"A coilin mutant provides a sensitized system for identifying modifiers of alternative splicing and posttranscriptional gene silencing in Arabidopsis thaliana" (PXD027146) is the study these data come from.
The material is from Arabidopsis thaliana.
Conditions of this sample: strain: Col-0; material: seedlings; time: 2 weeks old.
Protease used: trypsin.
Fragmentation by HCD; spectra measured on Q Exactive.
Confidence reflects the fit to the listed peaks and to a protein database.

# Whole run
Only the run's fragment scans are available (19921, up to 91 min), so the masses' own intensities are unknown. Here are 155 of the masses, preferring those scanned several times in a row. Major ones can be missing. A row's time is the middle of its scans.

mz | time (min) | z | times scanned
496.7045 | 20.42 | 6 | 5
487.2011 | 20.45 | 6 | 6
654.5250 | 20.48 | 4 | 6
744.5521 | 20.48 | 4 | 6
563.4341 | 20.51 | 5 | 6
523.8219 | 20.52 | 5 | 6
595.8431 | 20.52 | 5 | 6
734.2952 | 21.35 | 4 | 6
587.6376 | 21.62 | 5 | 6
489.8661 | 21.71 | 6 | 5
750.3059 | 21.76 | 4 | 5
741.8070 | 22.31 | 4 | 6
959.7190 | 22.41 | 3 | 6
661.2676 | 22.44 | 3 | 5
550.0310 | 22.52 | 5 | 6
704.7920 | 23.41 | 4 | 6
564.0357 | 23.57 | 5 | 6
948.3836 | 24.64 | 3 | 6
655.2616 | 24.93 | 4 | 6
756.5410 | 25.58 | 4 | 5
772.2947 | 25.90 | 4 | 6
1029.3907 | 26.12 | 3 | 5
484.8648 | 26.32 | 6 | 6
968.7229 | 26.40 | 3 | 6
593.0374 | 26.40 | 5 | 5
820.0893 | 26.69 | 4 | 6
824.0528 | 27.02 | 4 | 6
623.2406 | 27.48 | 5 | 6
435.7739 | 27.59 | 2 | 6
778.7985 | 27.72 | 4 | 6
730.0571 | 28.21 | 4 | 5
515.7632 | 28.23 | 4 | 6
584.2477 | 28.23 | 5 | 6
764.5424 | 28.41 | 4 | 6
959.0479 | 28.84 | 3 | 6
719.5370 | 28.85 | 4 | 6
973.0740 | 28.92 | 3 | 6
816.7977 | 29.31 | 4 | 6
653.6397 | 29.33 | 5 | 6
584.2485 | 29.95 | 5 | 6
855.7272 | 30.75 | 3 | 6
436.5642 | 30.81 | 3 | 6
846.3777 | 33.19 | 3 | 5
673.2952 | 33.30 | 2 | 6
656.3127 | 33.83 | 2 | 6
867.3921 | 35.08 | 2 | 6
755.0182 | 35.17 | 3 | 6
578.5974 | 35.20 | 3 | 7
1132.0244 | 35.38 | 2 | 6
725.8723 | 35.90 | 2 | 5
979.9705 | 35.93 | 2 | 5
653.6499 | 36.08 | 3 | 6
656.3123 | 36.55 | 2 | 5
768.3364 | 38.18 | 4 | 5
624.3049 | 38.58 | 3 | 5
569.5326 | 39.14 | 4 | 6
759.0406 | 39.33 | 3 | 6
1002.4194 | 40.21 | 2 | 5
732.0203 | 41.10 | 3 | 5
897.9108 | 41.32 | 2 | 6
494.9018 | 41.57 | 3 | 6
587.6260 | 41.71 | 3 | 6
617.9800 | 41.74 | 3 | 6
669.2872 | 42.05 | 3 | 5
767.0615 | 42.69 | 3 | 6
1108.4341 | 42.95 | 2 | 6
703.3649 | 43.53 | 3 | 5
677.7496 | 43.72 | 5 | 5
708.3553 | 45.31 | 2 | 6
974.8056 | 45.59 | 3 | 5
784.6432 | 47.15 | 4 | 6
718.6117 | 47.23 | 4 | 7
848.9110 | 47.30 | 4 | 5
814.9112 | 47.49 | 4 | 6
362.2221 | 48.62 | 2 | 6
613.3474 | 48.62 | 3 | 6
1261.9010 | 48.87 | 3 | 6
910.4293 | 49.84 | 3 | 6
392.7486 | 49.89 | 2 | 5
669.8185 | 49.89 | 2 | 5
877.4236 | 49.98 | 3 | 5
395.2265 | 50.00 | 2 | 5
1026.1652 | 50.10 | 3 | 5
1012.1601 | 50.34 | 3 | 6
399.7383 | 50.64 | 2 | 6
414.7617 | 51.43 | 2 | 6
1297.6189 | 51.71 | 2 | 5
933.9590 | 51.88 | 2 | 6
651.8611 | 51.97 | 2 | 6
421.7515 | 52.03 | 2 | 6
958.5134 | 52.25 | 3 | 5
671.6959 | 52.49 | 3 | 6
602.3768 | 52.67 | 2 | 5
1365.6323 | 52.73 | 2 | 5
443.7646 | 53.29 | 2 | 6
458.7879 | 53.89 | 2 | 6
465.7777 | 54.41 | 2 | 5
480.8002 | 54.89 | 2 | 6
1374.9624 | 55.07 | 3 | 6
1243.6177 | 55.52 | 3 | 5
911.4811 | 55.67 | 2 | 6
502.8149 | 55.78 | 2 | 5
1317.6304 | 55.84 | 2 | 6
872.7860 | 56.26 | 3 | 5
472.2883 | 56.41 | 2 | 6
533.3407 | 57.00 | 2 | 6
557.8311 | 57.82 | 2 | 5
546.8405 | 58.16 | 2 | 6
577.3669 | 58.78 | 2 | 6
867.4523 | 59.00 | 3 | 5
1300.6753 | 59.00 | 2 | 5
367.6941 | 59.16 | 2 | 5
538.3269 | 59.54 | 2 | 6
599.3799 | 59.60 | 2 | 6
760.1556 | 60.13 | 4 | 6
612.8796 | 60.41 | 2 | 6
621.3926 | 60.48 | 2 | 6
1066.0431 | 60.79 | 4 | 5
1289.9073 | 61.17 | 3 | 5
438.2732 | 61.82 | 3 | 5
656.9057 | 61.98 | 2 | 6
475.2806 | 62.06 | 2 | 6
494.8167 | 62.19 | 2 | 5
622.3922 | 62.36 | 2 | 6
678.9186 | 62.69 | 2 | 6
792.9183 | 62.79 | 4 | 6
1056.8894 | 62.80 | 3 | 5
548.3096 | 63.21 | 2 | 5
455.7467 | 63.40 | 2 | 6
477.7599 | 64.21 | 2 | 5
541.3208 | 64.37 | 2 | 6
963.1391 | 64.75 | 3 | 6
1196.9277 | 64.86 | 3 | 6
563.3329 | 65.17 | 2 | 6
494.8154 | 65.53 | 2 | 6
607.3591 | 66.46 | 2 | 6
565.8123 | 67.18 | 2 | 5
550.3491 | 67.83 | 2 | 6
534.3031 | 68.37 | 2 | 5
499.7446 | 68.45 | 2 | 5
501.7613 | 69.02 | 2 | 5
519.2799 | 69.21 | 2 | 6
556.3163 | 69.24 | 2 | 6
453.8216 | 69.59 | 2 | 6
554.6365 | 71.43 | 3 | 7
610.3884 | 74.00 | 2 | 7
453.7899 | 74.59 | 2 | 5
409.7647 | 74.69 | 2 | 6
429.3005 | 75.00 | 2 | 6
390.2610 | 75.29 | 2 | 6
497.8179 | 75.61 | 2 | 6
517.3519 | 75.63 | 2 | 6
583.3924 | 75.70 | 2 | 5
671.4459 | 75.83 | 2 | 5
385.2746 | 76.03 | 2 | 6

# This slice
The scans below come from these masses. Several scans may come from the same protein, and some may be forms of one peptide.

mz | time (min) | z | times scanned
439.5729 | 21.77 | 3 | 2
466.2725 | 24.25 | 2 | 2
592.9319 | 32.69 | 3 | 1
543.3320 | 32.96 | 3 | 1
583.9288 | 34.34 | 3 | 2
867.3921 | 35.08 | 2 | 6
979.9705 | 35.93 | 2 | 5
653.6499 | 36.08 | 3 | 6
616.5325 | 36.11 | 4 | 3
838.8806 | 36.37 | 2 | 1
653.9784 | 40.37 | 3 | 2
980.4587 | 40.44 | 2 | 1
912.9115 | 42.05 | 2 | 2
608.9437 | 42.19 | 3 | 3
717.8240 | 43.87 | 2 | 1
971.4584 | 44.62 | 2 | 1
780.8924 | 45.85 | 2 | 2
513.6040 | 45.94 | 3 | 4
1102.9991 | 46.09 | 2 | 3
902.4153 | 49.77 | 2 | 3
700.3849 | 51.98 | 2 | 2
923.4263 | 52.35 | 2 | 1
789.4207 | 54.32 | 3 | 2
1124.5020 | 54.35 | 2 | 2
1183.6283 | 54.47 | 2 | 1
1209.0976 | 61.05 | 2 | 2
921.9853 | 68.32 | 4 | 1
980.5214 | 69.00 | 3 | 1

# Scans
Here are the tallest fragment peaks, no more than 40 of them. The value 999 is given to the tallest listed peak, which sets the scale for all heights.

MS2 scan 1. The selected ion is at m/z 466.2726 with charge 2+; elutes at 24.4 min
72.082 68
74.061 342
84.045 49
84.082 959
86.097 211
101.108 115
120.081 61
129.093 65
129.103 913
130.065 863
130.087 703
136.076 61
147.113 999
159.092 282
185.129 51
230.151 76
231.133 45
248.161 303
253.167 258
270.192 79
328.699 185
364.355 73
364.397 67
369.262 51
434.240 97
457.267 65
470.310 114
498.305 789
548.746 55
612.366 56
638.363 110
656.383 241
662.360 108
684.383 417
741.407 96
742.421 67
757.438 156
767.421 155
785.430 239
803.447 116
Match: LRVEWTK
Probability correct: 99%
From: Serine/arginine-rich splicing factor RS41 (RS41, P92966) (or a close relative)
Peak labels: 72.082 = imm V; 74.061 = imm T; 84.045 = imm E-H2O; 84.082 = imm K-NH3; 86.097 = imm L/I; 101.108 = imm K; 129.103 = y1-H2O; 130.087 = y1-NH3; 147.113 = y1; 159.092 = imm W; 230.151 = y2-H2O; 231.133 = y2-NH3; 248.161 = y2; 253.167 = b2-NH3; 270.192 = b2; 369.262 = b3; 434.240 = y3; 457.267 = precursor-H2O^2; 470.310 = a4; 498.305 = b4; 662.360 = y5; 684.383 = b5; 757.438 = a6; 767.421 = b6-H2O; 785.430 = b6

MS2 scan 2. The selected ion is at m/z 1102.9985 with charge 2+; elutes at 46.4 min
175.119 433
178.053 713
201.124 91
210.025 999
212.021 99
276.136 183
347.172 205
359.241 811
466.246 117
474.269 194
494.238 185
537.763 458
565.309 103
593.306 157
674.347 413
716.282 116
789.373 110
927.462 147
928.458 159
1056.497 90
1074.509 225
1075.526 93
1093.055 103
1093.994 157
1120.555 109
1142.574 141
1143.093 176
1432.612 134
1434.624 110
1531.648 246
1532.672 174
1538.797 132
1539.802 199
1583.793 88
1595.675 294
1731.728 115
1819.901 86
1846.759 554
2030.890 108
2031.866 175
Match: AGFAFVYMEDERDAEDAIR
Probability correct: 99%
From: Serine/arginine-rich splicing factor RS41 (RS41, P92966) (or a close relative)
Peak labels: 175.119 = y1; 276.136 = b3; 347.172 = b4; 359.241 = y3; 466.246 = a5; 474.269 = y4; 494.238 = b5; 537.763 = y9^2; 565.309 = a6; 593.306 = b6; 674.347 = y6; 789.373 = y7; 927.462 = y8-H2O; 928.458 = y8-NH3; 1056.497 = y9-H2O; 1074.509 = y9; 1093.994 = precursor-H2O^2; 1432.612 = y12-NH3; 1531.648 = b13; 1595.675 = y13-NH3; 1731.728 = b15; 1846.759 = b16; 2030.890 = b18

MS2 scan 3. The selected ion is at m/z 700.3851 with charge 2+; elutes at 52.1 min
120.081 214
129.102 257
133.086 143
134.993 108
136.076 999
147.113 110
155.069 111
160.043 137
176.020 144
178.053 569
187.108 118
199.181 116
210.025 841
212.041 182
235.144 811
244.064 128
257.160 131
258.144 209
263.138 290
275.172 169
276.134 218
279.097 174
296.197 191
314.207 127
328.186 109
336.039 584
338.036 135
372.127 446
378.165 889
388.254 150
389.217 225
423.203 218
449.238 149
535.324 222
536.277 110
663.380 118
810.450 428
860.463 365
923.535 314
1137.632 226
Match: VYDVIFQFIQK
Probability correct: 99%
From: MLP-like protein 328 (MLP328, Q9ZVF3)
Peak labels: 120.081 = imm F; 129.102 = y1-H2O; 136.076 = imm Y; 147.113 = y1; 235.144 = a2; 257.160 = y2-H2O; 258.144 = y2-NH3; 263.138 = b2; 275.172 = y2; 276.134 = internal FQ; 279.097 = internal YD; 328.186 = internal DVI; 378.165 = b3; 388.254 = y3; 389.217 = internal IFQ; 423.203 = internal FQF; 535.324 = y4; 663.380 = y5; 810.450 = y6; 923.535 = y7; 1137.632 = y9

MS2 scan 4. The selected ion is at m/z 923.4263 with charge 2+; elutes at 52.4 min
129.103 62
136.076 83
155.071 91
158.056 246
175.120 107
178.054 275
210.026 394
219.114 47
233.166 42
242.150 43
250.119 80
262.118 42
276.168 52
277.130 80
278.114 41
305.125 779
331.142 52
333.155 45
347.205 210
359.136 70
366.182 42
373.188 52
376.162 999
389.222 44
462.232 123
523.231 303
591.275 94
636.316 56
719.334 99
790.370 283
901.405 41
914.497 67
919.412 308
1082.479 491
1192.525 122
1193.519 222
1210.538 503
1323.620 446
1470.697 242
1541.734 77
Match: (carb)-NFAFIQYEAQEDATR
Probability correct: 90%
From: Serine/arginine-rich splicing factor RS41 (RS41, P92966) (or a close relative)
Peak labels: 136.076 = imm Y; 158.056 = b1; 175.120 = y1; 219.114 = internal FA; 242.150 = internal IQ; 276.168 = y2; 277.130 = a2; 305.125 = b2; 347.205 = y3; 359.136 = b3-NH3; 366.182 = internal FAF; 376.162 = b3; 389.222 = internal FIQ; 462.232 = y4; 523.231 = b4; 591.275 = y5; 636.316 = b5; 719.334 = y6; 790.370 = y7; 901.405 = y8-H2O; 919.412 = y8; 1082.479 = y9; 1192.525 = y10-H2O; 1193.519 = y10-NH3; 1210.538 = y10; 1323.620 = y11; 1470.697 = y12; 1541.734 = y13

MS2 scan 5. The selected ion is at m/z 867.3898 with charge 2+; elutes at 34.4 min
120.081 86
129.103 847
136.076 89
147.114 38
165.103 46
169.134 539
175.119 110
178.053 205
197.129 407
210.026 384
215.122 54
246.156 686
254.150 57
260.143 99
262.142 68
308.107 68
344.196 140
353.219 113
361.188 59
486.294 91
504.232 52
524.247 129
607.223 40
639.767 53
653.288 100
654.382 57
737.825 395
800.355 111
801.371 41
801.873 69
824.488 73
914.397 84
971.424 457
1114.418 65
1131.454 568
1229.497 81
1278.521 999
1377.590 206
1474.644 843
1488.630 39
Match: MKPVFC(cam)GNFEYDAR
Probability correct: 99%
From: Serine/arginine-rich splicing factor RS41 (RS41, P92966) (or a close relative)
Peak labels: 120.081 = imm F; 136.076 = imm Y; 169.134 = internal PV-CO; 175.119 = y1; 197.129 = internal PV; 246.156 = y2; 260.143 = b2; 308.107 = internal FC(cam); 344.196 = internal PVF; 524.247 = y4; 639.767 = y10^2; 653.288 = y5; 737.825 = y12^2; 800.355 = y6; 801.873 = y13^2; 914.397 = y7; 971.424 = y8; 1114.418 = y9-NH3; 1131.454 = y9; 1278.521 = y10; 1377.590 = y11; 1474.644 = y12; 1488.630 = b12

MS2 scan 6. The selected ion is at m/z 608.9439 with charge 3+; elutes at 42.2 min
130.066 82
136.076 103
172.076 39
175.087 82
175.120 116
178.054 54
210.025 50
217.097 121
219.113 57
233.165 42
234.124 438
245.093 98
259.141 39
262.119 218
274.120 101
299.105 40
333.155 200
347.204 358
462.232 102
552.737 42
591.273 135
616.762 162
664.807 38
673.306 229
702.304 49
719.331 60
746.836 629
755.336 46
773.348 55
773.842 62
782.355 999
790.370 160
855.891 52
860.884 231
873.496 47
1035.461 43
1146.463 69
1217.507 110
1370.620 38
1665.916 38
Relative to scan 4, this peptide measures about 21.03 Da lighter. Recurring here: that scan's y1, y3, y4, y5, y6 and y7.
Match: NFAFIQYEAQEDATR with a sodium ion in place of a proton (+21.982 Da); the site is not settled
Probability correct: 90%
From: Serine/arginine-rich splicing factor RS41 (RS41, P92966) (or a close relative)
Peak labels: 136.076 = imm Y; 175.120 = y1; 219.113 = internal FA; 234.124 = a2; 245.093 = b2-NH3; 259.141 = y2-NH3; 262.119 = b2; 333.155 = b3; 347.204 = y3; 462.232 = y4; 552.737 = y9^2; 591.273 = y5; 616.762 = y10^2; 673.306 = y11^2; 702.304 = y6-NH3; 719.331 = y6; 746.836 = y12^2; 773.348 = y7-NH3; 773.842 = y13-NH3^2; 782.355 = y13^2; 790.370 = y7; 855.891 = y14^2; 1035.461 = b8

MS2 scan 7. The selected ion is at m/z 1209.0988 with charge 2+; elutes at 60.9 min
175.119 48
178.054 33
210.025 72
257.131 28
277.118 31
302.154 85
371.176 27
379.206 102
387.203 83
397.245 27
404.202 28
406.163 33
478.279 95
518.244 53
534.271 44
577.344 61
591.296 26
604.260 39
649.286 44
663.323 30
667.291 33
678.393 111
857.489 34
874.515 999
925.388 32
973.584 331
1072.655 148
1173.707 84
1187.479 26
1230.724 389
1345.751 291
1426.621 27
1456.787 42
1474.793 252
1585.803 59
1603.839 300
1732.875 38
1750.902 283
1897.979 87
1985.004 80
Match: LGMMSFFEEDGTVVPVTVVGFR
Probability correct: 99%
From: Large ribosomal subunit protein uL3c (RPL3A, Q9SKX4)
Peak labels: 175.119 = y1; 277.118 = internal FE; 302.154 = b3; 379.206 = y3; 397.245 = internal TVVP; 406.163 = internal FEE; 478.279 = y4; 577.344 = y5; 649.286 = b6-H2O; 667.291 = b6; 678.393 = y6; 857.489 = y8-NH3; 874.515 = y8; 925.388 = b8-H2O; 973.584 = y9; 1072.655 = y10; 1173.707 = y11; 1187.479 = b10; 1230.724 = y12; 1345.751 = y13; 1456.787 = y14-H2O; 1474.793 = y14; 1603.839 = y15; 1750.902 = y16; 1897.979 = y17; 1985.004 = y18

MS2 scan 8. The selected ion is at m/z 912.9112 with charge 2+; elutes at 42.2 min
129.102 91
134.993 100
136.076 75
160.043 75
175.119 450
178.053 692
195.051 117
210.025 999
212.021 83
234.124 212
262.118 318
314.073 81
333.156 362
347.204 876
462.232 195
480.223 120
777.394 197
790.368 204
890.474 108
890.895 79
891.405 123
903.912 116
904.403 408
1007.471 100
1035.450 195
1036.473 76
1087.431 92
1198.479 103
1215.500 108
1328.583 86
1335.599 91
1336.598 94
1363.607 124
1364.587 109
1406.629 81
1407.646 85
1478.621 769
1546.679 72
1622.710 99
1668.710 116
Same neutral mass as scan 6, at another charge and at about the same time. The peaks in common include scan 6's b2, b3, b8, y1, y3, y4 and y7.
Match: NFAFIQYEAQEDATR, carrying a sodium ion in place of a proton (+21.982 Da) at an undetermined site
Probability correct: 90%
From: Serine/arginine-rich splicing factor RS41 (RS41, P92966) (or a close relative)
Peak labels: 136.076 = imm Y; 175.119 = y1; 234.124 = a2; 262.118 = b2; 333.156 = b3; 347.204 = y3; 462.232 = y4; 480.223 = b4; 790.368 = y7; 903.912 = precursor-H2O^2; 904.403 = precursor-NH3^2; 1035.450 = b8; 1087.431 = y9-NH3; 1215.500 = y10-NH3; 1328.583 = y11-NH3; 1335.599 = a11; 1336.598 = a11+i; 1363.607 = b11; 1478.621 = b12; 1546.679 = y13-NH3

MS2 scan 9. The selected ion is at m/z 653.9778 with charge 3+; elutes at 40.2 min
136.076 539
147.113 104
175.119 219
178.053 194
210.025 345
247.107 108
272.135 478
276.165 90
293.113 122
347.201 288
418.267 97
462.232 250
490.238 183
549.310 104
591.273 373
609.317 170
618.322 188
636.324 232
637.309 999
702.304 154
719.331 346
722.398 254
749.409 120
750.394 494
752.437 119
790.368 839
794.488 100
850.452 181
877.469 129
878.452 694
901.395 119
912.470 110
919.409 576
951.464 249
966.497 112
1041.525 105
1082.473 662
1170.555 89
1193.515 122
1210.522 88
Against scan 4, the neutral mass is about 114.07 Da heavier. Recurring here: that scan's y3, y4, y5, y6, y7, y8, y9 and y10. Shifted by that mass: that scan's b1 to 272.135 (b2 here), b3 to 490.238 (b4 here), b4 to 637.309 (b5 here), b5 to 750.394 (b6 here).
Match: RN(deam)FAFIQYEAQEDATR
Probability correct: 90%
From: Serine/arginine-rich splicing factor RS41 (RS41, P92966) (or a close relative)
Peak labels: 136.076 = imm Y; 175.119 = y1; 272.135 = b2; 276.165 = y2; 293.113 = internal YE; 347.201 = y3; 462.232 = y4; 490.238 = b4; 591.273 = y5; 609.317 = a5; 637.309 = b5; 702.304 = y6-NH3; 719.331 = y6; 722.398 = a6; 750.394 = b6; 790.368 = y7; 850.452 = a7; 878.452 = b7; 901.395 = y8-H2O; 919.409 = y8; 1041.525 = b8; 1082.473 = y9; 1170.555 = b9; 1193.515 = y10-NH3; 1210.522 = y10

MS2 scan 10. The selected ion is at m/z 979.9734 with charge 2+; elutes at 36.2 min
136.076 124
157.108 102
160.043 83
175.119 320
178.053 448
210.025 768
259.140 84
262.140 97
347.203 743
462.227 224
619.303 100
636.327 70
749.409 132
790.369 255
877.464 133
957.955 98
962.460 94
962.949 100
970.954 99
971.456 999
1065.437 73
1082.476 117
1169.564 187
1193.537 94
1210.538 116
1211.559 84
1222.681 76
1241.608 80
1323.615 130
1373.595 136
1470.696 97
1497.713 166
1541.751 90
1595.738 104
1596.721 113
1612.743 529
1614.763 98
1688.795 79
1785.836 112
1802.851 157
Compared with scan 9, the neutral mass is about 0.98 Da lighter. The peaks in common include scan 9's y1, y3, y4, y7, y9 and y10. Shifted by that mass: scan 9's b5 to 636.327, b6 to 749.409, b7 to 877.464, b9 to 1169.564.
Match: RNFAFIQYEAQEDATR
Probability correct: 99%
From: Serine/arginine-rich splicing factor RS41 (RS41, P92966) (or a close relative)
Peak labels: 136.076 = imm Y; 157.108 = y1-H2O; 175.119 = y1; 259.140 = y2-NH3; 347.203 = y3; 462.227 = y4; 619.303 = b5-NH3; 636.327 = b5; 749.409 = b6; 790.369 = y7; 877.464 = b7; 970.954 = precursor-H2O^2; 971.456 = precursor-NH3^2; 1065.437 = y9-NH3; 1082.476 = y9; 1169.564 = b9; 1210.538 = y10; 1323.615 = y11; 1470.696 = y12; 1497.713 = b12; 1612.743 = b13; 1688.795 = y14; 1802.851 = y15

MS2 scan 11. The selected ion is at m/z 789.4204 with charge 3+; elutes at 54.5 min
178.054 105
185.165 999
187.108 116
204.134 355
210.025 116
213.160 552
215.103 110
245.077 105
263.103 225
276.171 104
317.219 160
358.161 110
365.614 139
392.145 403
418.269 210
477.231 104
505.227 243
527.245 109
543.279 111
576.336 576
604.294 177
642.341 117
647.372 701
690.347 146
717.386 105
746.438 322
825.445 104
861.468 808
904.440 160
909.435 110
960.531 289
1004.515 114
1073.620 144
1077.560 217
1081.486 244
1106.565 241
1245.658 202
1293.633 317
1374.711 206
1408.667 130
Match: LVFDEIFKEGDLVDVAGTTIGK
Probability correct: 99%
From: Large ribosomal subunit protein uL3c (RPL3A, Q9SKX4)
Peak labels: 185.165 = a2; 187.108 = y2-NH3; 204.134 = y2; 213.160 = b2; 215.103 = internal VD; 245.077 = internal DE; 263.103 = internal FD; 276.171 = internal FK; 317.219 = y3; 358.161 = internal DEI; 392.145 = internal FDE; 418.269 = y4; 505.227 = internal FDEI; 576.336 = y6; 604.294 = b5; 647.372 = y7; 717.386 = b6; 746.438 = y8; 825.445 = y16^2; 861.468 = y9; 960.531 = y10; 1073.620 = y11; 1077.560 = y20^2; 1245.658 = y13; 1293.633 = b11; 1374.711 = y14

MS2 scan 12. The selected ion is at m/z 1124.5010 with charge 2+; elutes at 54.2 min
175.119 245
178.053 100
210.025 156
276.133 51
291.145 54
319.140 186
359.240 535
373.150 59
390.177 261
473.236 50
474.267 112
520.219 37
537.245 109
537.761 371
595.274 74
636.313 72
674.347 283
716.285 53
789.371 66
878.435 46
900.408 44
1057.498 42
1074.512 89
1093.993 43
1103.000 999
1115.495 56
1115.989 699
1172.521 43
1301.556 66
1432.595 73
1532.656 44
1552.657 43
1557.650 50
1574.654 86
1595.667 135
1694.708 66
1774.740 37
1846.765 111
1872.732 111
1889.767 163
Against scan 2, the neutral mass is about 43.01 Da heavier. Recurring here: scan 2's y1, y3, y4, y6, y7, y9 and y9^2. Moved by the same mass: scan 2's b3 to 319.140, b4 to 390.177, b5 to 537.245, b6 to 636.313, b13 to 1574.654.
Match: (carb)-AGFAFVYMEDERDAEDAIR
Probability correct: 80%
From: Serine/arginine-rich splicing factor RS41 (RS41, P92966) (or a close relative), if the peptide is right
Peak labels: 175.119 = y1; 276.133 = internal GFA; 291.145 = a3; 319.140 = b3; 359.240 = y3; 390.177 = b4; 474.267 = y4; 537.245 = b5; 537.761 = y9^2; 595.274 = y10^2; 636.313 = b6; 674.347 = y6; 789.371 = y7; 1057.498 = y9-NH3; 1074.512 = y9; 1115.495 = precursor-H2O^2; 1115.989 = precursor-NH3^2; 1172.521 = y10-NH3; 1301.556 = y11-NH3; 1432.595 = y12-NH3; 1574.654 = b13; 1595.667 = y13-NH3; 1774.740 = b15; 1872.732 = b16-NH3; 1889.767 = b16

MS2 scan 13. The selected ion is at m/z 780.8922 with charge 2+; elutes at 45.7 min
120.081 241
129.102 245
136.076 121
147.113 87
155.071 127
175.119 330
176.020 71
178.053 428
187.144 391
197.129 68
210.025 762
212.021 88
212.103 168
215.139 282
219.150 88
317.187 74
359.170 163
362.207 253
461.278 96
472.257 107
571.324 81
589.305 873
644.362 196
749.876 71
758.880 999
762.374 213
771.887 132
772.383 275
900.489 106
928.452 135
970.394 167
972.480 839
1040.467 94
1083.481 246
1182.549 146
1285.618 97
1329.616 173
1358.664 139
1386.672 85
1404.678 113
Match: TLFVINFDAQNTR plus a sodium ion in place of a proton (+21.982 Da), site not determined
Probability correct: 90%
From: Serine/arginine-rich splicing factor RS41 (RS41, P92966)
Peak labels: 120.081 = imm F; 175.119 = y1; 187.144 = a2; 197.129 = b2-H2O; 215.139 = b2; 362.207 = b3; 461.278 = b4; 589.305 = y5; 771.887 = precursor-H2O^2; 772.383 = precursor-NH3^2; 970.394 = y8-NH3; 972.480 = b8; 1083.481 = y9-NH3; 1182.549 = y10-NH3; 1285.618 = b11; 1329.616 = y11-NH3; 1358.664 = a12; 1386.672 = b12

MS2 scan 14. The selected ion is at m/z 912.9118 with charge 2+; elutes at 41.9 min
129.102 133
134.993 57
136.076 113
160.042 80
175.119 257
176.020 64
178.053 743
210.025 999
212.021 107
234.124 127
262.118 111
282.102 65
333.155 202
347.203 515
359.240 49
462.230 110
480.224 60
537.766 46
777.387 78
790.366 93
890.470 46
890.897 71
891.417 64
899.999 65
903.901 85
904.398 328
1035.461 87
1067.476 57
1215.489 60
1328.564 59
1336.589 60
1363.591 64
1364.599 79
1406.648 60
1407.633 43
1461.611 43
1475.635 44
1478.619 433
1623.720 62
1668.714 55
The same neutral mass as scan 6, at another charge and at about the same time. Recurring here: that scan's b2, b3, b8, y1, y3, y4 and y7.
Match: NFAFIQYEAQEDATR + a sodium ion in place of a proton (+21.982 Da) (site open)
Probability correct: 90%
From: Serine/arginine-rich splicing factor RS41 (RS41, P92966) (or a close relative)
Peak labels: 136.076 = imm Y; 175.119 = y1; 234.124 = a2; 262.118 = b2; 333.155 = b3; 347.203 = y3; 462.230 = y4; 480.224 = b4; 790.366 = y7; 903.901 = precursor-H2O^2; 904.398 = precursor-NH3^2; 1035.461 = b8; 1215.489 = y10-NH3; 1328.564 = y11-NH3; 1363.591 = b11; 1364.599 = b11+i; 1475.635 = y12-NH3; 1478.619 = b12

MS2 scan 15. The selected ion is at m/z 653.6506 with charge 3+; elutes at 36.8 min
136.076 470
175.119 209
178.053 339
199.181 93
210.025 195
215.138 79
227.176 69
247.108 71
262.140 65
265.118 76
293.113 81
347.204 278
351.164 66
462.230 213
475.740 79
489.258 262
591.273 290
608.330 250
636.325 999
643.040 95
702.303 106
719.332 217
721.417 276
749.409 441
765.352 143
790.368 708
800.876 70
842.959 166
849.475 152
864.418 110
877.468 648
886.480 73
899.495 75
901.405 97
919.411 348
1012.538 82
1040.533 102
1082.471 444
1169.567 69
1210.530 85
Same neutral mass as scan 10, in a different charge state. Shared peaks include that scan's b7, b9, y1, y3, y4, y7, y9 and y10.
Match: RNFAFIQYEAQEDATR
Probability correct: 99%
From: Serine/arginine-rich splicing factor RS41 (RS41, P92966) (or a close relative)
Peak labels: 136.076 = imm Y; 175.119 = y1; 265.118 = internal YE-CO; 293.113 = internal YE; 347.204 = y3; 351.164 = y6-H2O^2; 462.230 = y4; 489.258 = b4; 591.273 = y5; 608.330 = a5; 636.325 = b5; 702.303 = y6-NH3; 719.332 = y6; 721.417 = a6; 749.409 = b6; 790.368 = y7; 849.475 = a7; 877.468 = b7; 901.405 = y8-H2O; 919.411 = y8; 1012.538 = a8; 1040.533 = b8; 1082.471 = y9; 1169.567 = b9; 1210.530 = y10

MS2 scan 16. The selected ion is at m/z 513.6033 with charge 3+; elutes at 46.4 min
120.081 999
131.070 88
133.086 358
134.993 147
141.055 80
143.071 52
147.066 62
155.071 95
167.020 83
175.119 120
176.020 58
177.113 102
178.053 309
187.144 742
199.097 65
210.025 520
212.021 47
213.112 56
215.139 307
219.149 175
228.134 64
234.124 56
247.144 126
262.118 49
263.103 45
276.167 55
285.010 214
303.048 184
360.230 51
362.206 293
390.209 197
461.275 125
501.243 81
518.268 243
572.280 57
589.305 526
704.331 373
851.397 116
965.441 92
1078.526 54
Against scan 13, this peptide measures about 21.98 Da lighter. Shared peaks include scan 13's b2, b3, b4, y1 and y5.
Match: TLFVINFDAQNTR
Probability correct: 99%
From: Serine/arginine-rich splicing factor RS41 (RS41, P92966)
Peak labels: 120.081 = imm F; 175.119 = y1; 187.144 = a2; 215.139 = b2; 219.149 = internal FV-CO; 228.134 = internal IN; 234.124 = internal NF-CO; 247.144 = internal FV; 262.118 = internal NF; 263.103 = internal FD; 276.167 = y2; 360.230 = internal LFV; 362.206 = b3; 390.209 = y3; 461.275 = b4; 501.243 = y4-NH3; 518.268 = y4; 572.280 = y5-NH3; 589.305 = y5; 704.331 = y6; 851.397 = y7; 965.441 = y8; 1078.526 = y9

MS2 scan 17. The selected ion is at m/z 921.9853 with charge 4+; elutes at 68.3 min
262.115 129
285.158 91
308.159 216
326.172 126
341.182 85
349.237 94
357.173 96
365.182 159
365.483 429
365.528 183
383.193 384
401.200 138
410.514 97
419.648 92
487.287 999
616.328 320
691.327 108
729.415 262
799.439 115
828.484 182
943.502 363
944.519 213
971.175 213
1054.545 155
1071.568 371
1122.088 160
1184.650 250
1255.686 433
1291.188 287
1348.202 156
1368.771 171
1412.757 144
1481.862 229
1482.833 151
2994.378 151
Match: EITGINFSELGEDLGNAKDTVLLALQDVLEPKDK
Probability correct: 90%
From: Lysine--tRNA ligase, chloroplastic/mitochondrial (OVA5, Q9LJE2)
Peak labels: 326.172 = b3-H2O; 341.182 = internal PKD; 383.193 = b4-H2O; 401.200 = b4; 487.287 = y4; 616.328 = y5; 729.415 = y6; 828.484 = y7; 943.502 = y8; 1054.545 = y9-NH3; 1071.568 = y9; 1184.650 = y10; 1255.686 = y11; 1291.188 = y24^2; 1368.771 = y12; 1481.862 = y13

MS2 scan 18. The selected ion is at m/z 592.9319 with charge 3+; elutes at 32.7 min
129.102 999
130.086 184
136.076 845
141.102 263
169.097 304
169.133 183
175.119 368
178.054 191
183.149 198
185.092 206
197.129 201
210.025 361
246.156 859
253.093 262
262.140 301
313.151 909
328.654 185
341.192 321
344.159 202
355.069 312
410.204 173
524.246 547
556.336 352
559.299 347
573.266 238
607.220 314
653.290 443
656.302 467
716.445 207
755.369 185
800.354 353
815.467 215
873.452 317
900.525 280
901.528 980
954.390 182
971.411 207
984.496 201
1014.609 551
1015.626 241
Match: (carb)-MKPVFC(cam)GNFEYDAR
Probability correct: 35%
From: Serine/arginine-rich splicing factor RS41 (RS41, P92966) (or a close relative), if the peptide is right
Peak labels: 136.076 = imm Y; 175.119 = y1; 246.156 = y2; 344.159 = y3-NH3; 524.246 = y4; 653.290 = y5; 800.354 = y6; 954.390 = y8-NH3; 971.411 = y8

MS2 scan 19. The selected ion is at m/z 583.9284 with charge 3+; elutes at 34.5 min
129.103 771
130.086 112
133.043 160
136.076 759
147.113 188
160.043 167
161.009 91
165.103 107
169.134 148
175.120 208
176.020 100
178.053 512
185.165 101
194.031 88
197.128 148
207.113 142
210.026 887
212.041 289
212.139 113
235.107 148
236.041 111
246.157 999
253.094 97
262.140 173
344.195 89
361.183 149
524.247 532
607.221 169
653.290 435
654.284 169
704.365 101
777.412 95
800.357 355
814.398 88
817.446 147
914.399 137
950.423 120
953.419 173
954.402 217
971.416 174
Relative to scan 5, this peptide measures about 16.00 Da heavier. The peaks in common include that scan's y1, y2, y4, y5, y6, y7 and y8.
Match: M(ox)KPVFC(cam)GNFEYDAR
Probability correct: 99%
From: Serine/arginine-rich splicing factor RS41 (RS41, P92966) (or a close relative)
Peak labels: 133.043 = imm C(cam); 136.076 = imm Y; 169.134 = internal PV-CO; 175.120 = y1; 197.128 = internal PV; 212.139 = b2-CH4SO; 246.157 = y2; 344.195 = internal PVF; 361.183 = y3; 524.247 = y4; 653.290 = y5; 800.357 = y6; 914.399 = y7; 950.423 = b8; 953.419 = y8-H2O; 954.402 = y8-NH3; 971.416 = y8

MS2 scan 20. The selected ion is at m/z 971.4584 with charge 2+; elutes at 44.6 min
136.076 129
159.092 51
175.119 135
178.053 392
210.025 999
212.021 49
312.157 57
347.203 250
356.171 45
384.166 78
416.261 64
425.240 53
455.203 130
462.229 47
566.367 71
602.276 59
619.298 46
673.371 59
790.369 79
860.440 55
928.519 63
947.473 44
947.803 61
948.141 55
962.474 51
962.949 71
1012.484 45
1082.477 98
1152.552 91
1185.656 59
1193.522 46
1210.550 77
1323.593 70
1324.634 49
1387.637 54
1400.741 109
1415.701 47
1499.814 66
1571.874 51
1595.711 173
Match: RN(-nh3)FAFIQYEAQEDATR
Probability correct: 35%
From: Serine/arginine-rich splicing factor RS41 (RS41, P92966) (or a close relative), if the peptide is right
Peak labels: 136.076 = imm Y; 175.119 = y1; 347.203 = y3; 384.166 = b3-NH3; 455.203 = b4-NH3; 462.229 = y4; 602.276 = b5-NH3; 619.298 = b5; 790.369 = y7; 860.440 = b7; 962.949 = precursor-NH3^2; 1082.477 = y9; 1152.552 = b9; 1595.711 = b13

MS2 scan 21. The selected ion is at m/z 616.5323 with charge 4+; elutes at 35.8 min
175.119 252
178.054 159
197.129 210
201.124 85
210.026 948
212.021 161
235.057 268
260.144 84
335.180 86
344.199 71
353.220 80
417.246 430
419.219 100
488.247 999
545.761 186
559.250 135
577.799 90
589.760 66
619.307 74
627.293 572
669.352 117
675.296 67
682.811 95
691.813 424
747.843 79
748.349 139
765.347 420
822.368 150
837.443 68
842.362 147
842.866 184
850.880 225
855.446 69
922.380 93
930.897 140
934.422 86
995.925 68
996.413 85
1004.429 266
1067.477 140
Relative to scan 5, this peptide measures about 729.34 Da heavier. Recurring here: scan 5's b2 and y1. Shifted by that mass, divided by the ion's charge: scan 5's y10^2 to 1004.429 (y16^2 here).
Match: MKPVFC(cam)GNFEYDARESDLER
Probability correct: 99%
From: Serine/arginine-rich splicing factor RS41 (RS41, P92966)
Peak labels: 175.119 = y1; 197.129 = internal PV; 260.144 = b2; 344.199 = internal PVF; 417.246 = y3; 488.247 = y8^2; 545.761 = y9^2; 619.307 = y5; 627.293 = y10^2; 675.296 = internal PVFC(cam)GN; 682.811 = y11-H2O^2; 691.813 = y11^2; 748.349 = y6; 765.347 = y12^2; 822.368 = y13^2; 842.362 = y14-NH3^2; 842.866 = y14-NH3^2+i; 850.880 = y14^2; 922.380 = y15-NH3^2; 930.897 = y15^2; 934.422 = b8; 995.925 = y16-NH3^2; 1004.429 = y16^2

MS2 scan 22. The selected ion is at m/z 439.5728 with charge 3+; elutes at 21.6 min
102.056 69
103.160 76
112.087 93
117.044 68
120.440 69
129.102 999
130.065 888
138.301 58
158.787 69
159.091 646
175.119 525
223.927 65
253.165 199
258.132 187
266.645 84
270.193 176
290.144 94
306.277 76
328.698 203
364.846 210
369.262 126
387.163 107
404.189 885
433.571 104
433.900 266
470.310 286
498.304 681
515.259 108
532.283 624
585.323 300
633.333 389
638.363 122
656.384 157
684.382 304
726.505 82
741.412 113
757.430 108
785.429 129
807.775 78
Compared with scan 1, the neutral mass is about 385.17 Da heavier. Shared peaks include scan 1's b2, b3, b4, b5 and b6. Shifted by that mass: that scan's y1 to 532.283 (y4 here), y2 to 633.333 (y5 here).
Match: LRVEWTKNDR
Probability correct: 99%
From: Serine/arginine-rich splicing factor RS41 (RS41, P92966)
Peak labels: 102.056 = imm E; 112.087 = imm R-NH3; 159.091 = imm W; 175.119 = y1; 253.165 = b2-NH3; 258.132 = y4-NH3^2; 266.645 = y4^2; 270.193 = b2; 290.144 = y2; 369.262 = b3; 387.163 = y3-NH3; 404.189 = y3; 433.571 = precursor-H2O^3; 433.900 = precursor-NH3^3; 470.310 = a4; 498.304 = b4; 515.259 = y4-NH3; 532.283 = y4; 633.333 = y5; 656.384 = a5; 684.382 = b5; 757.430 = a6; 785.429 = b6

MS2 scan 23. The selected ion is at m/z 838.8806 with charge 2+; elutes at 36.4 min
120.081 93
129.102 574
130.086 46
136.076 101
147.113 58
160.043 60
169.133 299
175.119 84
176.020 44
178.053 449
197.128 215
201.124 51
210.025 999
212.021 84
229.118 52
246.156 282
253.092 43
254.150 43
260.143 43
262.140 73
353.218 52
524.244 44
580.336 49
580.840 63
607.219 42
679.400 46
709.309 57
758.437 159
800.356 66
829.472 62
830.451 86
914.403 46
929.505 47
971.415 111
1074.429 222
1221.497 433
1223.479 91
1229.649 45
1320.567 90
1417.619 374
Relative to scan 5, the neutral mass is about 57.02 Da lighter. The peaks in common include scan 5's b2, y1, y2, y4, y6, y7 and y8. Shifted by that mass, divided by the ion's charge: scan 5's y9 to 1074.429, y10 to 1221.497, y11 to 1320.567, y12 to 1417.619, y12^2 to 709.309.
Match: MKPVFCGNFEYDAR
Probability correct: 99%
From: Serine/arginine-rich splicing factor RS41 (RS41, P92966) (or a close relative)
Peak labels: 120.081 = imm F; 136.076 = imm Y; 175.119 = y1; 246.156 = y2; 260.143 = b2; 524.244 = y4; 709.309 = y12^2; 800.356 = y6; 914.403 = y7; 971.415 = y8; 1074.429 = y9; 1221.497 = y10; 1320.567 = y11; 1417.619 = y12

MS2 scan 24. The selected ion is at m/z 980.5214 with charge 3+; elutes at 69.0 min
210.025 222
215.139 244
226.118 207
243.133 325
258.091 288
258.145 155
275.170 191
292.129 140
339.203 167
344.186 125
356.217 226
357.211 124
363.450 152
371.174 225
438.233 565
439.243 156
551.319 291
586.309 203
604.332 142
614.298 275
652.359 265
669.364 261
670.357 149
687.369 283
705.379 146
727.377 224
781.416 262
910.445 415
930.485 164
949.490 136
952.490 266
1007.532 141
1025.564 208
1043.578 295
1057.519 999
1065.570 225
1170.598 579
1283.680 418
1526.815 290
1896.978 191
Match: ELLFTTPGALPC(cam)LSGVILFEETLYQK
Probability correct: 99%
From: Fructose-bisphosphate aldolase 6, cytosolic (FBA6, Q9SJQ9)
Peak labels: 215.139 = a2; 226.118 = internal PGA; 243.133 = b2; 258.091 = internal PC(cam); 258.145 = y2-NH3; 275.170 = y2; 292.129 = internal YQ; 339.203 = internal PGAL; 356.217 = b3; 357.211 = internal LSGV; 371.174 = internal LPC(cam); 438.233 = y3; 551.319 = y4; 604.332 = b5; 614.298 = internal PC(cam)LSGV; 652.359 = y5; 687.369 = b6-H2O; 705.379 = b6; 781.416 = y6; 910.445 = y7; 930.485 = b9; 1025.564 = b10-H2O; 1043.578 = b10; 1057.519 = y8; 1170.598 = y9; 1283.680 = y10; 1526.815 = y13; 1896.978 = y16

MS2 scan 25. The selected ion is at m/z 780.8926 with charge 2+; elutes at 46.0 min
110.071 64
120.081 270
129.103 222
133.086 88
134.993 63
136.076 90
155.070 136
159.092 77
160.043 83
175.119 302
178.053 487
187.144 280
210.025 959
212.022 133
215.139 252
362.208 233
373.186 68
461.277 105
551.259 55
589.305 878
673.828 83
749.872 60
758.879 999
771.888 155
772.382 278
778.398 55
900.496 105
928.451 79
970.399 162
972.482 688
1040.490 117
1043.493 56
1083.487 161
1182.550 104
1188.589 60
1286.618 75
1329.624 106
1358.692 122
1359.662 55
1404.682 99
Match: TLFVINFDAQNTR plus a sodium ion in place of a proton (+21.982 Da), site not determined
Probability correct: 40%
From: Serine/arginine-rich splicing factor RS41 (RS41, P92966), if the peptide is right
Peak labels: 120.081 = imm F; 175.119 = y1; 187.144 = a2; 215.139 = b2; 362.208 = b3; 373.186 = y3-NH3; 461.277 = b4; 589.305 = y5; 673.828 = y11^2; 771.888 = precursor-H2O^2; 772.382 = precursor-NH3^2; 970.399 = y8-NH3; 972.482 = b8; 1083.487 = y9-NH3; 1182.550 = y10-NH3; 1329.624 = y11-NH3

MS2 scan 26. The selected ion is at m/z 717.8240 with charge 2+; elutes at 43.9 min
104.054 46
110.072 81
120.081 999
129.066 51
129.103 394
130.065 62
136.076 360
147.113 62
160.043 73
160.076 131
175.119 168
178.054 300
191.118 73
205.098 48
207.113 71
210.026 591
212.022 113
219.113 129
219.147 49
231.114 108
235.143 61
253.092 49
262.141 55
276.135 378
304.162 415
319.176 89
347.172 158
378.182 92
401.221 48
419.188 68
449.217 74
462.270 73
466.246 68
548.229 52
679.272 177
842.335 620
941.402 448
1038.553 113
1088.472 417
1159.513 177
Relative to scan 2, this peptide measures about 770.35 Da lighter. Recurring here: scan 2's b3, b4 and y1. Moved by the same mass: that scan's y9 to 304.162 (y2 here).
Match: AGFAFVYMEDER
Probability correct: 99%
From: Serine/arginine-rich splicing factor RS41 (RS41, P92966) (or a close relative)
Peak labels: 104.054 = imm M; 120.081 = imm F; 129.066 = b2; 136.076 = imm Y; 175.119 = y1; 191.118 = internal FA-CO; 205.098 = internal GF; 219.113 = internal FA; 276.135 = b3; 304.162 = y2; 319.176 = a4; 347.172 = b4; 419.188 = y3; 548.229 = y4; 679.272 = y5; 842.335 = y6; 941.402 = y7; 1088.472 = y8; 1159.513 = y9

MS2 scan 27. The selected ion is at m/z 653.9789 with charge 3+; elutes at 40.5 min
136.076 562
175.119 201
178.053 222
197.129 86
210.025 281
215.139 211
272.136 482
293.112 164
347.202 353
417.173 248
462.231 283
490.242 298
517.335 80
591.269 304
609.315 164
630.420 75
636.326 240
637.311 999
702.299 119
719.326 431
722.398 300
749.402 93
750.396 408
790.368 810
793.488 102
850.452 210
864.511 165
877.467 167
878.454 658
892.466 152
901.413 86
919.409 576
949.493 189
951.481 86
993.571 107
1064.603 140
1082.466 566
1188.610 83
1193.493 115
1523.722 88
Same precursor as scan 9 and at about the same time. Recurring here: that scan's y1, y3, y4, y5, y6, y7, y8 and y9.
Match: RN(deam)FAFIQYEAQEDATR
Probability correct: 99%
From: Serine/arginine-rich splicing factor RS41 (RS41, P92966) (or a close relative)
Peak labels: 136.076 = imm Y; 175.119 = y1; 272.136 = b2; 293.112 = internal YE; 347.202 = y3; 462.231 = y4; 490.242 = b4; 591.269 = y5; 609.315 = a5; 637.311 = b5; 702.299 = y6-NH3; 719.326 = y6; 722.398 = a6; 750.396 = b6; 790.368 = y7; 850.452 = a7; 878.454 = b7; 901.413 = y8-H2O; 919.409 = y8; 1082.466 = y9; 1193.493 = y10-NH3; 1523.722 = y13-H2O

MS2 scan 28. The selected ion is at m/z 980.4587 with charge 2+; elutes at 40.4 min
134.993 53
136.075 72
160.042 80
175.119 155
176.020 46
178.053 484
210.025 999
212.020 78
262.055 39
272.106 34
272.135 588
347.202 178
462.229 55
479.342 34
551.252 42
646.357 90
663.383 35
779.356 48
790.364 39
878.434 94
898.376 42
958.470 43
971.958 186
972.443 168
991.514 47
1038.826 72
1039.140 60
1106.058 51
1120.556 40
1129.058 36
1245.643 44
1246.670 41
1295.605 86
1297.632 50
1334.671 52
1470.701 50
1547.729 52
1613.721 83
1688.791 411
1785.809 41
The same neutral mass as scan 9, in a different charge state and at about the same time. The peaks in common include scan 9's b2, y1, y3, y4 and y7.
Match: RN(deam)FAFIQYEAQEDATR
Probability correct: 65%
From: Serine/arginine-rich splicing factor RS41 (RS41, P92966) (or a close relative), if the peptide is right
Peak labels: 136.075 = imm Y; 175.119 = y1; 272.135 = b2; 347.202 = y3; 462.229 = y4; 790.364 = y7; 971.958 = precursor-NH3^2; 1470.701 = y12; 1613.721 = b13; 1688.791 = y14; 1785.809 = b15

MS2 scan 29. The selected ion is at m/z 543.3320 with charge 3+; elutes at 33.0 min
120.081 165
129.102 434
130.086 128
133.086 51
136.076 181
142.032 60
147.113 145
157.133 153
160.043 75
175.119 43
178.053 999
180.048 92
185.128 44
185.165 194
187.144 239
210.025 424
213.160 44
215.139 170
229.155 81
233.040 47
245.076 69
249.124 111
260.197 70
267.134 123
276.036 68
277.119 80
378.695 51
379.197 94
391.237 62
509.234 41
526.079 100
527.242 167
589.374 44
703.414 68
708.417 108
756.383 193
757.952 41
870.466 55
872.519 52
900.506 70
Match: IVKVDKELNVVMIK
Probability correct: 99%
From: Large ribosomal subunit protein uL3c (RPL3A, Q9SKX4)
Peak labels: 129.102 = y1-H2O; 130.086 = y1-NH3; 147.113 = y1; 185.165 = a2; 213.160 = b2; 260.197 = y2; 391.237 = y3; 589.374 = y5; 703.414 = y6; 708.417 = y12^2; 757.952 = y13^2

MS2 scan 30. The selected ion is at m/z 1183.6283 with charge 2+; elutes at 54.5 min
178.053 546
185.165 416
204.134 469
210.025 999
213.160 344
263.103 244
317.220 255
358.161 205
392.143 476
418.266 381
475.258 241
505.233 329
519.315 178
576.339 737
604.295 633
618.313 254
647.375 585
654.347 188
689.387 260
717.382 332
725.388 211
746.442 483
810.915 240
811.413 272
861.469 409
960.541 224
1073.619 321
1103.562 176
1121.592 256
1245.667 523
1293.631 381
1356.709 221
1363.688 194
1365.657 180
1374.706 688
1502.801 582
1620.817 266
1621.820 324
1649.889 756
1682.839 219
The same neutral mass as scan 11, at another charge and at about the same time. Shared peaks include scan 11's y6, y7, y8, y9, y10, y11, y13 and y14.
Match: LVFDEIFKEGDLVDVAGTTIGK
Probability correct: 99%
From: Large ribosomal subunit protein uL3c (RPL3A, Q9SKX4)
Peak labels: 185.165 = a2; 204.134 = y2; 213.160 = b2; 263.103 = internal FD; 317.220 = y3; 358.161 = internal DEI; 392.143 = internal FDE; 418.266 = y4; 475.258 = b4; 505.233 = internal FDEI; 519.315 = y5; 576.339 = y6; 604.295 = b5; 647.375 = y7; 689.387 = a6; 717.382 = b6; 746.442 = y8; 810.915 = b14^2; 811.413 = b14^2+i; 861.469 = y9; 960.541 = y10; 1073.619 = y11; 1103.562 = b9-H2O; 1121.592 = b9; 1245.667 = y13; 1293.631 = b11; 1356.709 = y14-H2O; 1374.706 = y14; 1502.801 = y15; 1620.817 = b14; 1621.820 = b14+i; 1649.889 = y16

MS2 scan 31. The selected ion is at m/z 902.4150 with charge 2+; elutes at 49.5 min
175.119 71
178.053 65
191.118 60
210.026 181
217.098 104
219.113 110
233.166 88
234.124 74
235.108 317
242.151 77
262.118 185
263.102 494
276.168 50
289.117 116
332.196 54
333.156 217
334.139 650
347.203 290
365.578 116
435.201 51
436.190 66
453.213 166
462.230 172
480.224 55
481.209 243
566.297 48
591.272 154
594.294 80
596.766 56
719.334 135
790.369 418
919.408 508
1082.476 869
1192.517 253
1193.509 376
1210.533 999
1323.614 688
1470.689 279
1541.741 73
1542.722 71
Against scan 9, this peptide measures about 156.10 Da lighter. Shared peaks include that scan's y3, y4, y5, y6, y7, y8, y9 and y10. Moved by the same mass: scan 9's b4 to 334.139 (b3 here), b5 to 481.209 (b4 here), b6 to 594.294 (b5 here).
Match: N(deam)FAFIQYEAQEDATR
Probability correct: 95%
From: Serine/arginine-rich splicing factor RS41 (RS41, P92966) (or a close relative)
Peak labels: 175.119 = y1; 191.118 = internal FA-CO; 219.113 = internal FA; 235.108 = a2; 242.151 = internal IQ; 263.102 = b2; 276.168 = y2; 332.196 = internal AFI; 334.139 = b3; 347.203 = y3; 453.213 = a4; 462.230 = y4; 481.209 = b4; 566.297 = a5; 591.272 = y5; 594.294 = b5; 596.766 = y10-H2O^2; 719.334 = y6; 790.369 = y7; 919.408 = y8; 1082.476 = y9; 1192.517 = y10-H2O; 1193.509 = y10-NH3; 1210.533 = y10; 1323.614 = y11; 1470.689 = y12; 1541.741 = y13

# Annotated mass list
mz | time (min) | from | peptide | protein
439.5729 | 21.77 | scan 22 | LRVEWTKNDR | RS41
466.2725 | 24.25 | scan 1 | LRVEWTK | RS41 (or a close relative)
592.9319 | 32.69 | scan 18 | (carb)-MKPVFC(cam)GNFEYDAR (only a guess) | RS41 (or a close relative), if the peptide is right
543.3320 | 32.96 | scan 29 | IVKVDKELNVVMIK | RPL3A
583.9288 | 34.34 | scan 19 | M(ox)KPVFC(cam)GNFEYDAR | RS41 (or a close relative)
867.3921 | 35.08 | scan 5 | MKPVFC(cam)GNFEYDAR | RS41 (or a close relative)
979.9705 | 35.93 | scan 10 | RNFAFIQYEAQEDATR | RS41 (or a close relative)
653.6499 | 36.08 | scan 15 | RNFAFIQYEAQEDATR | RS41 (or a close relative)
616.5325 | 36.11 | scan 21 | MKPVFC(cam)GNFEYDARESDLER | RS41
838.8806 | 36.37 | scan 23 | MKPVFCGNFEYDAR | RS41 (or a close relative)
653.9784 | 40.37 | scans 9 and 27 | RN(deam)FAFIQYEAQEDATR | RS41 (or a close relative)
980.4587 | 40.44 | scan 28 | RN(deam)FAFIQYEAQEDATR (uncertain) | RS41 (or a close relative), if the peptide is right
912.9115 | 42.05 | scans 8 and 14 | NFAFIQYEAQEDATR with a sodium ion in place of a proton (+21.982 Da); the site is not settled | RS41 (or a close relative)
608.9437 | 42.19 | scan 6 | NFAFIQYEAQEDATR, carrying a sodium ion in place of a proton (+21.982 Da) at an undetermined site | RS41 (or a close relative)
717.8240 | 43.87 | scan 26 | AGFAFVYMEDER | RS41 (or a close relative)
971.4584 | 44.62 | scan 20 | RN(-nh3)FAFIQYEAQEDATR (only a guess) | RS41 (or a close relative), if the peptide is right
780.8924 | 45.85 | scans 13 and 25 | TLFVINFDAQNTR + a sodium ion in place of a proton (+21.982 Da) (site open) | RS41
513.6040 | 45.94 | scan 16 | TLFVINFDAQNTR | RS41
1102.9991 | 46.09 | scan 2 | AGFAFVYMEDERDAEDAIR | RS41 (or a close relative)
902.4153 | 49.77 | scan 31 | N(deam)FAFIQYEAQEDATR | RS41 (or a close relative)
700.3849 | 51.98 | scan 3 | VYDVIFQFIQK | MLP328
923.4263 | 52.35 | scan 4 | (carb)-NFAFIQYEAQEDATR | RS41 (or a close relative)
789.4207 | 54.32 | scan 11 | LVFDEIFKEGDLVDVAGTTIGK | RPL3A
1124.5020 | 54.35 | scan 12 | (carb)-AGFAFVYMEDERDAEDAIR (uncertain) | RS41 (or a close relative), if the peptide is right
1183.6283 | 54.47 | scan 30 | LVFDEIFKEGDLVDVAGTTIGK | RPL3A
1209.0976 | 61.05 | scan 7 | LGMMSFFEEDGTVVPVTVVGFR | RPL3A
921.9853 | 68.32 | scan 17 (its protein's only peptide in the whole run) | EITGINFSELGEDLGNAKDTVLLALQDVLEPKDK | OVA5 (rests on one peptide)
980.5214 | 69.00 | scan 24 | ELLFTTPGALPC(cam)LSGVILFEETLYQK | FBA6

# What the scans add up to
- Scans 1, 2, 4, 5, 6, 8, 9, 10, 13, 14, 15, 16, 19, 21, 22, 23, 26, 27 and 31: 9 peptides of Serine/arginine-rich splicing factor RS41 (RS41, P92966). These scans cover residues 1-20, 35-53, 67-76, 97-109 and 130-145 of its 356 residues. 6 of the peptides could also come from a close relative. Scans 12, 18, 20, 25 and 28 may belong here too.
- Scans 7, 11, 29 and 30: 3 peptides of Large ribosomal subunit protein uL3c (RPL3A, Q9SKX4). These scans cover residues 63-84, 151-172 and 232-245 of its 271 residues.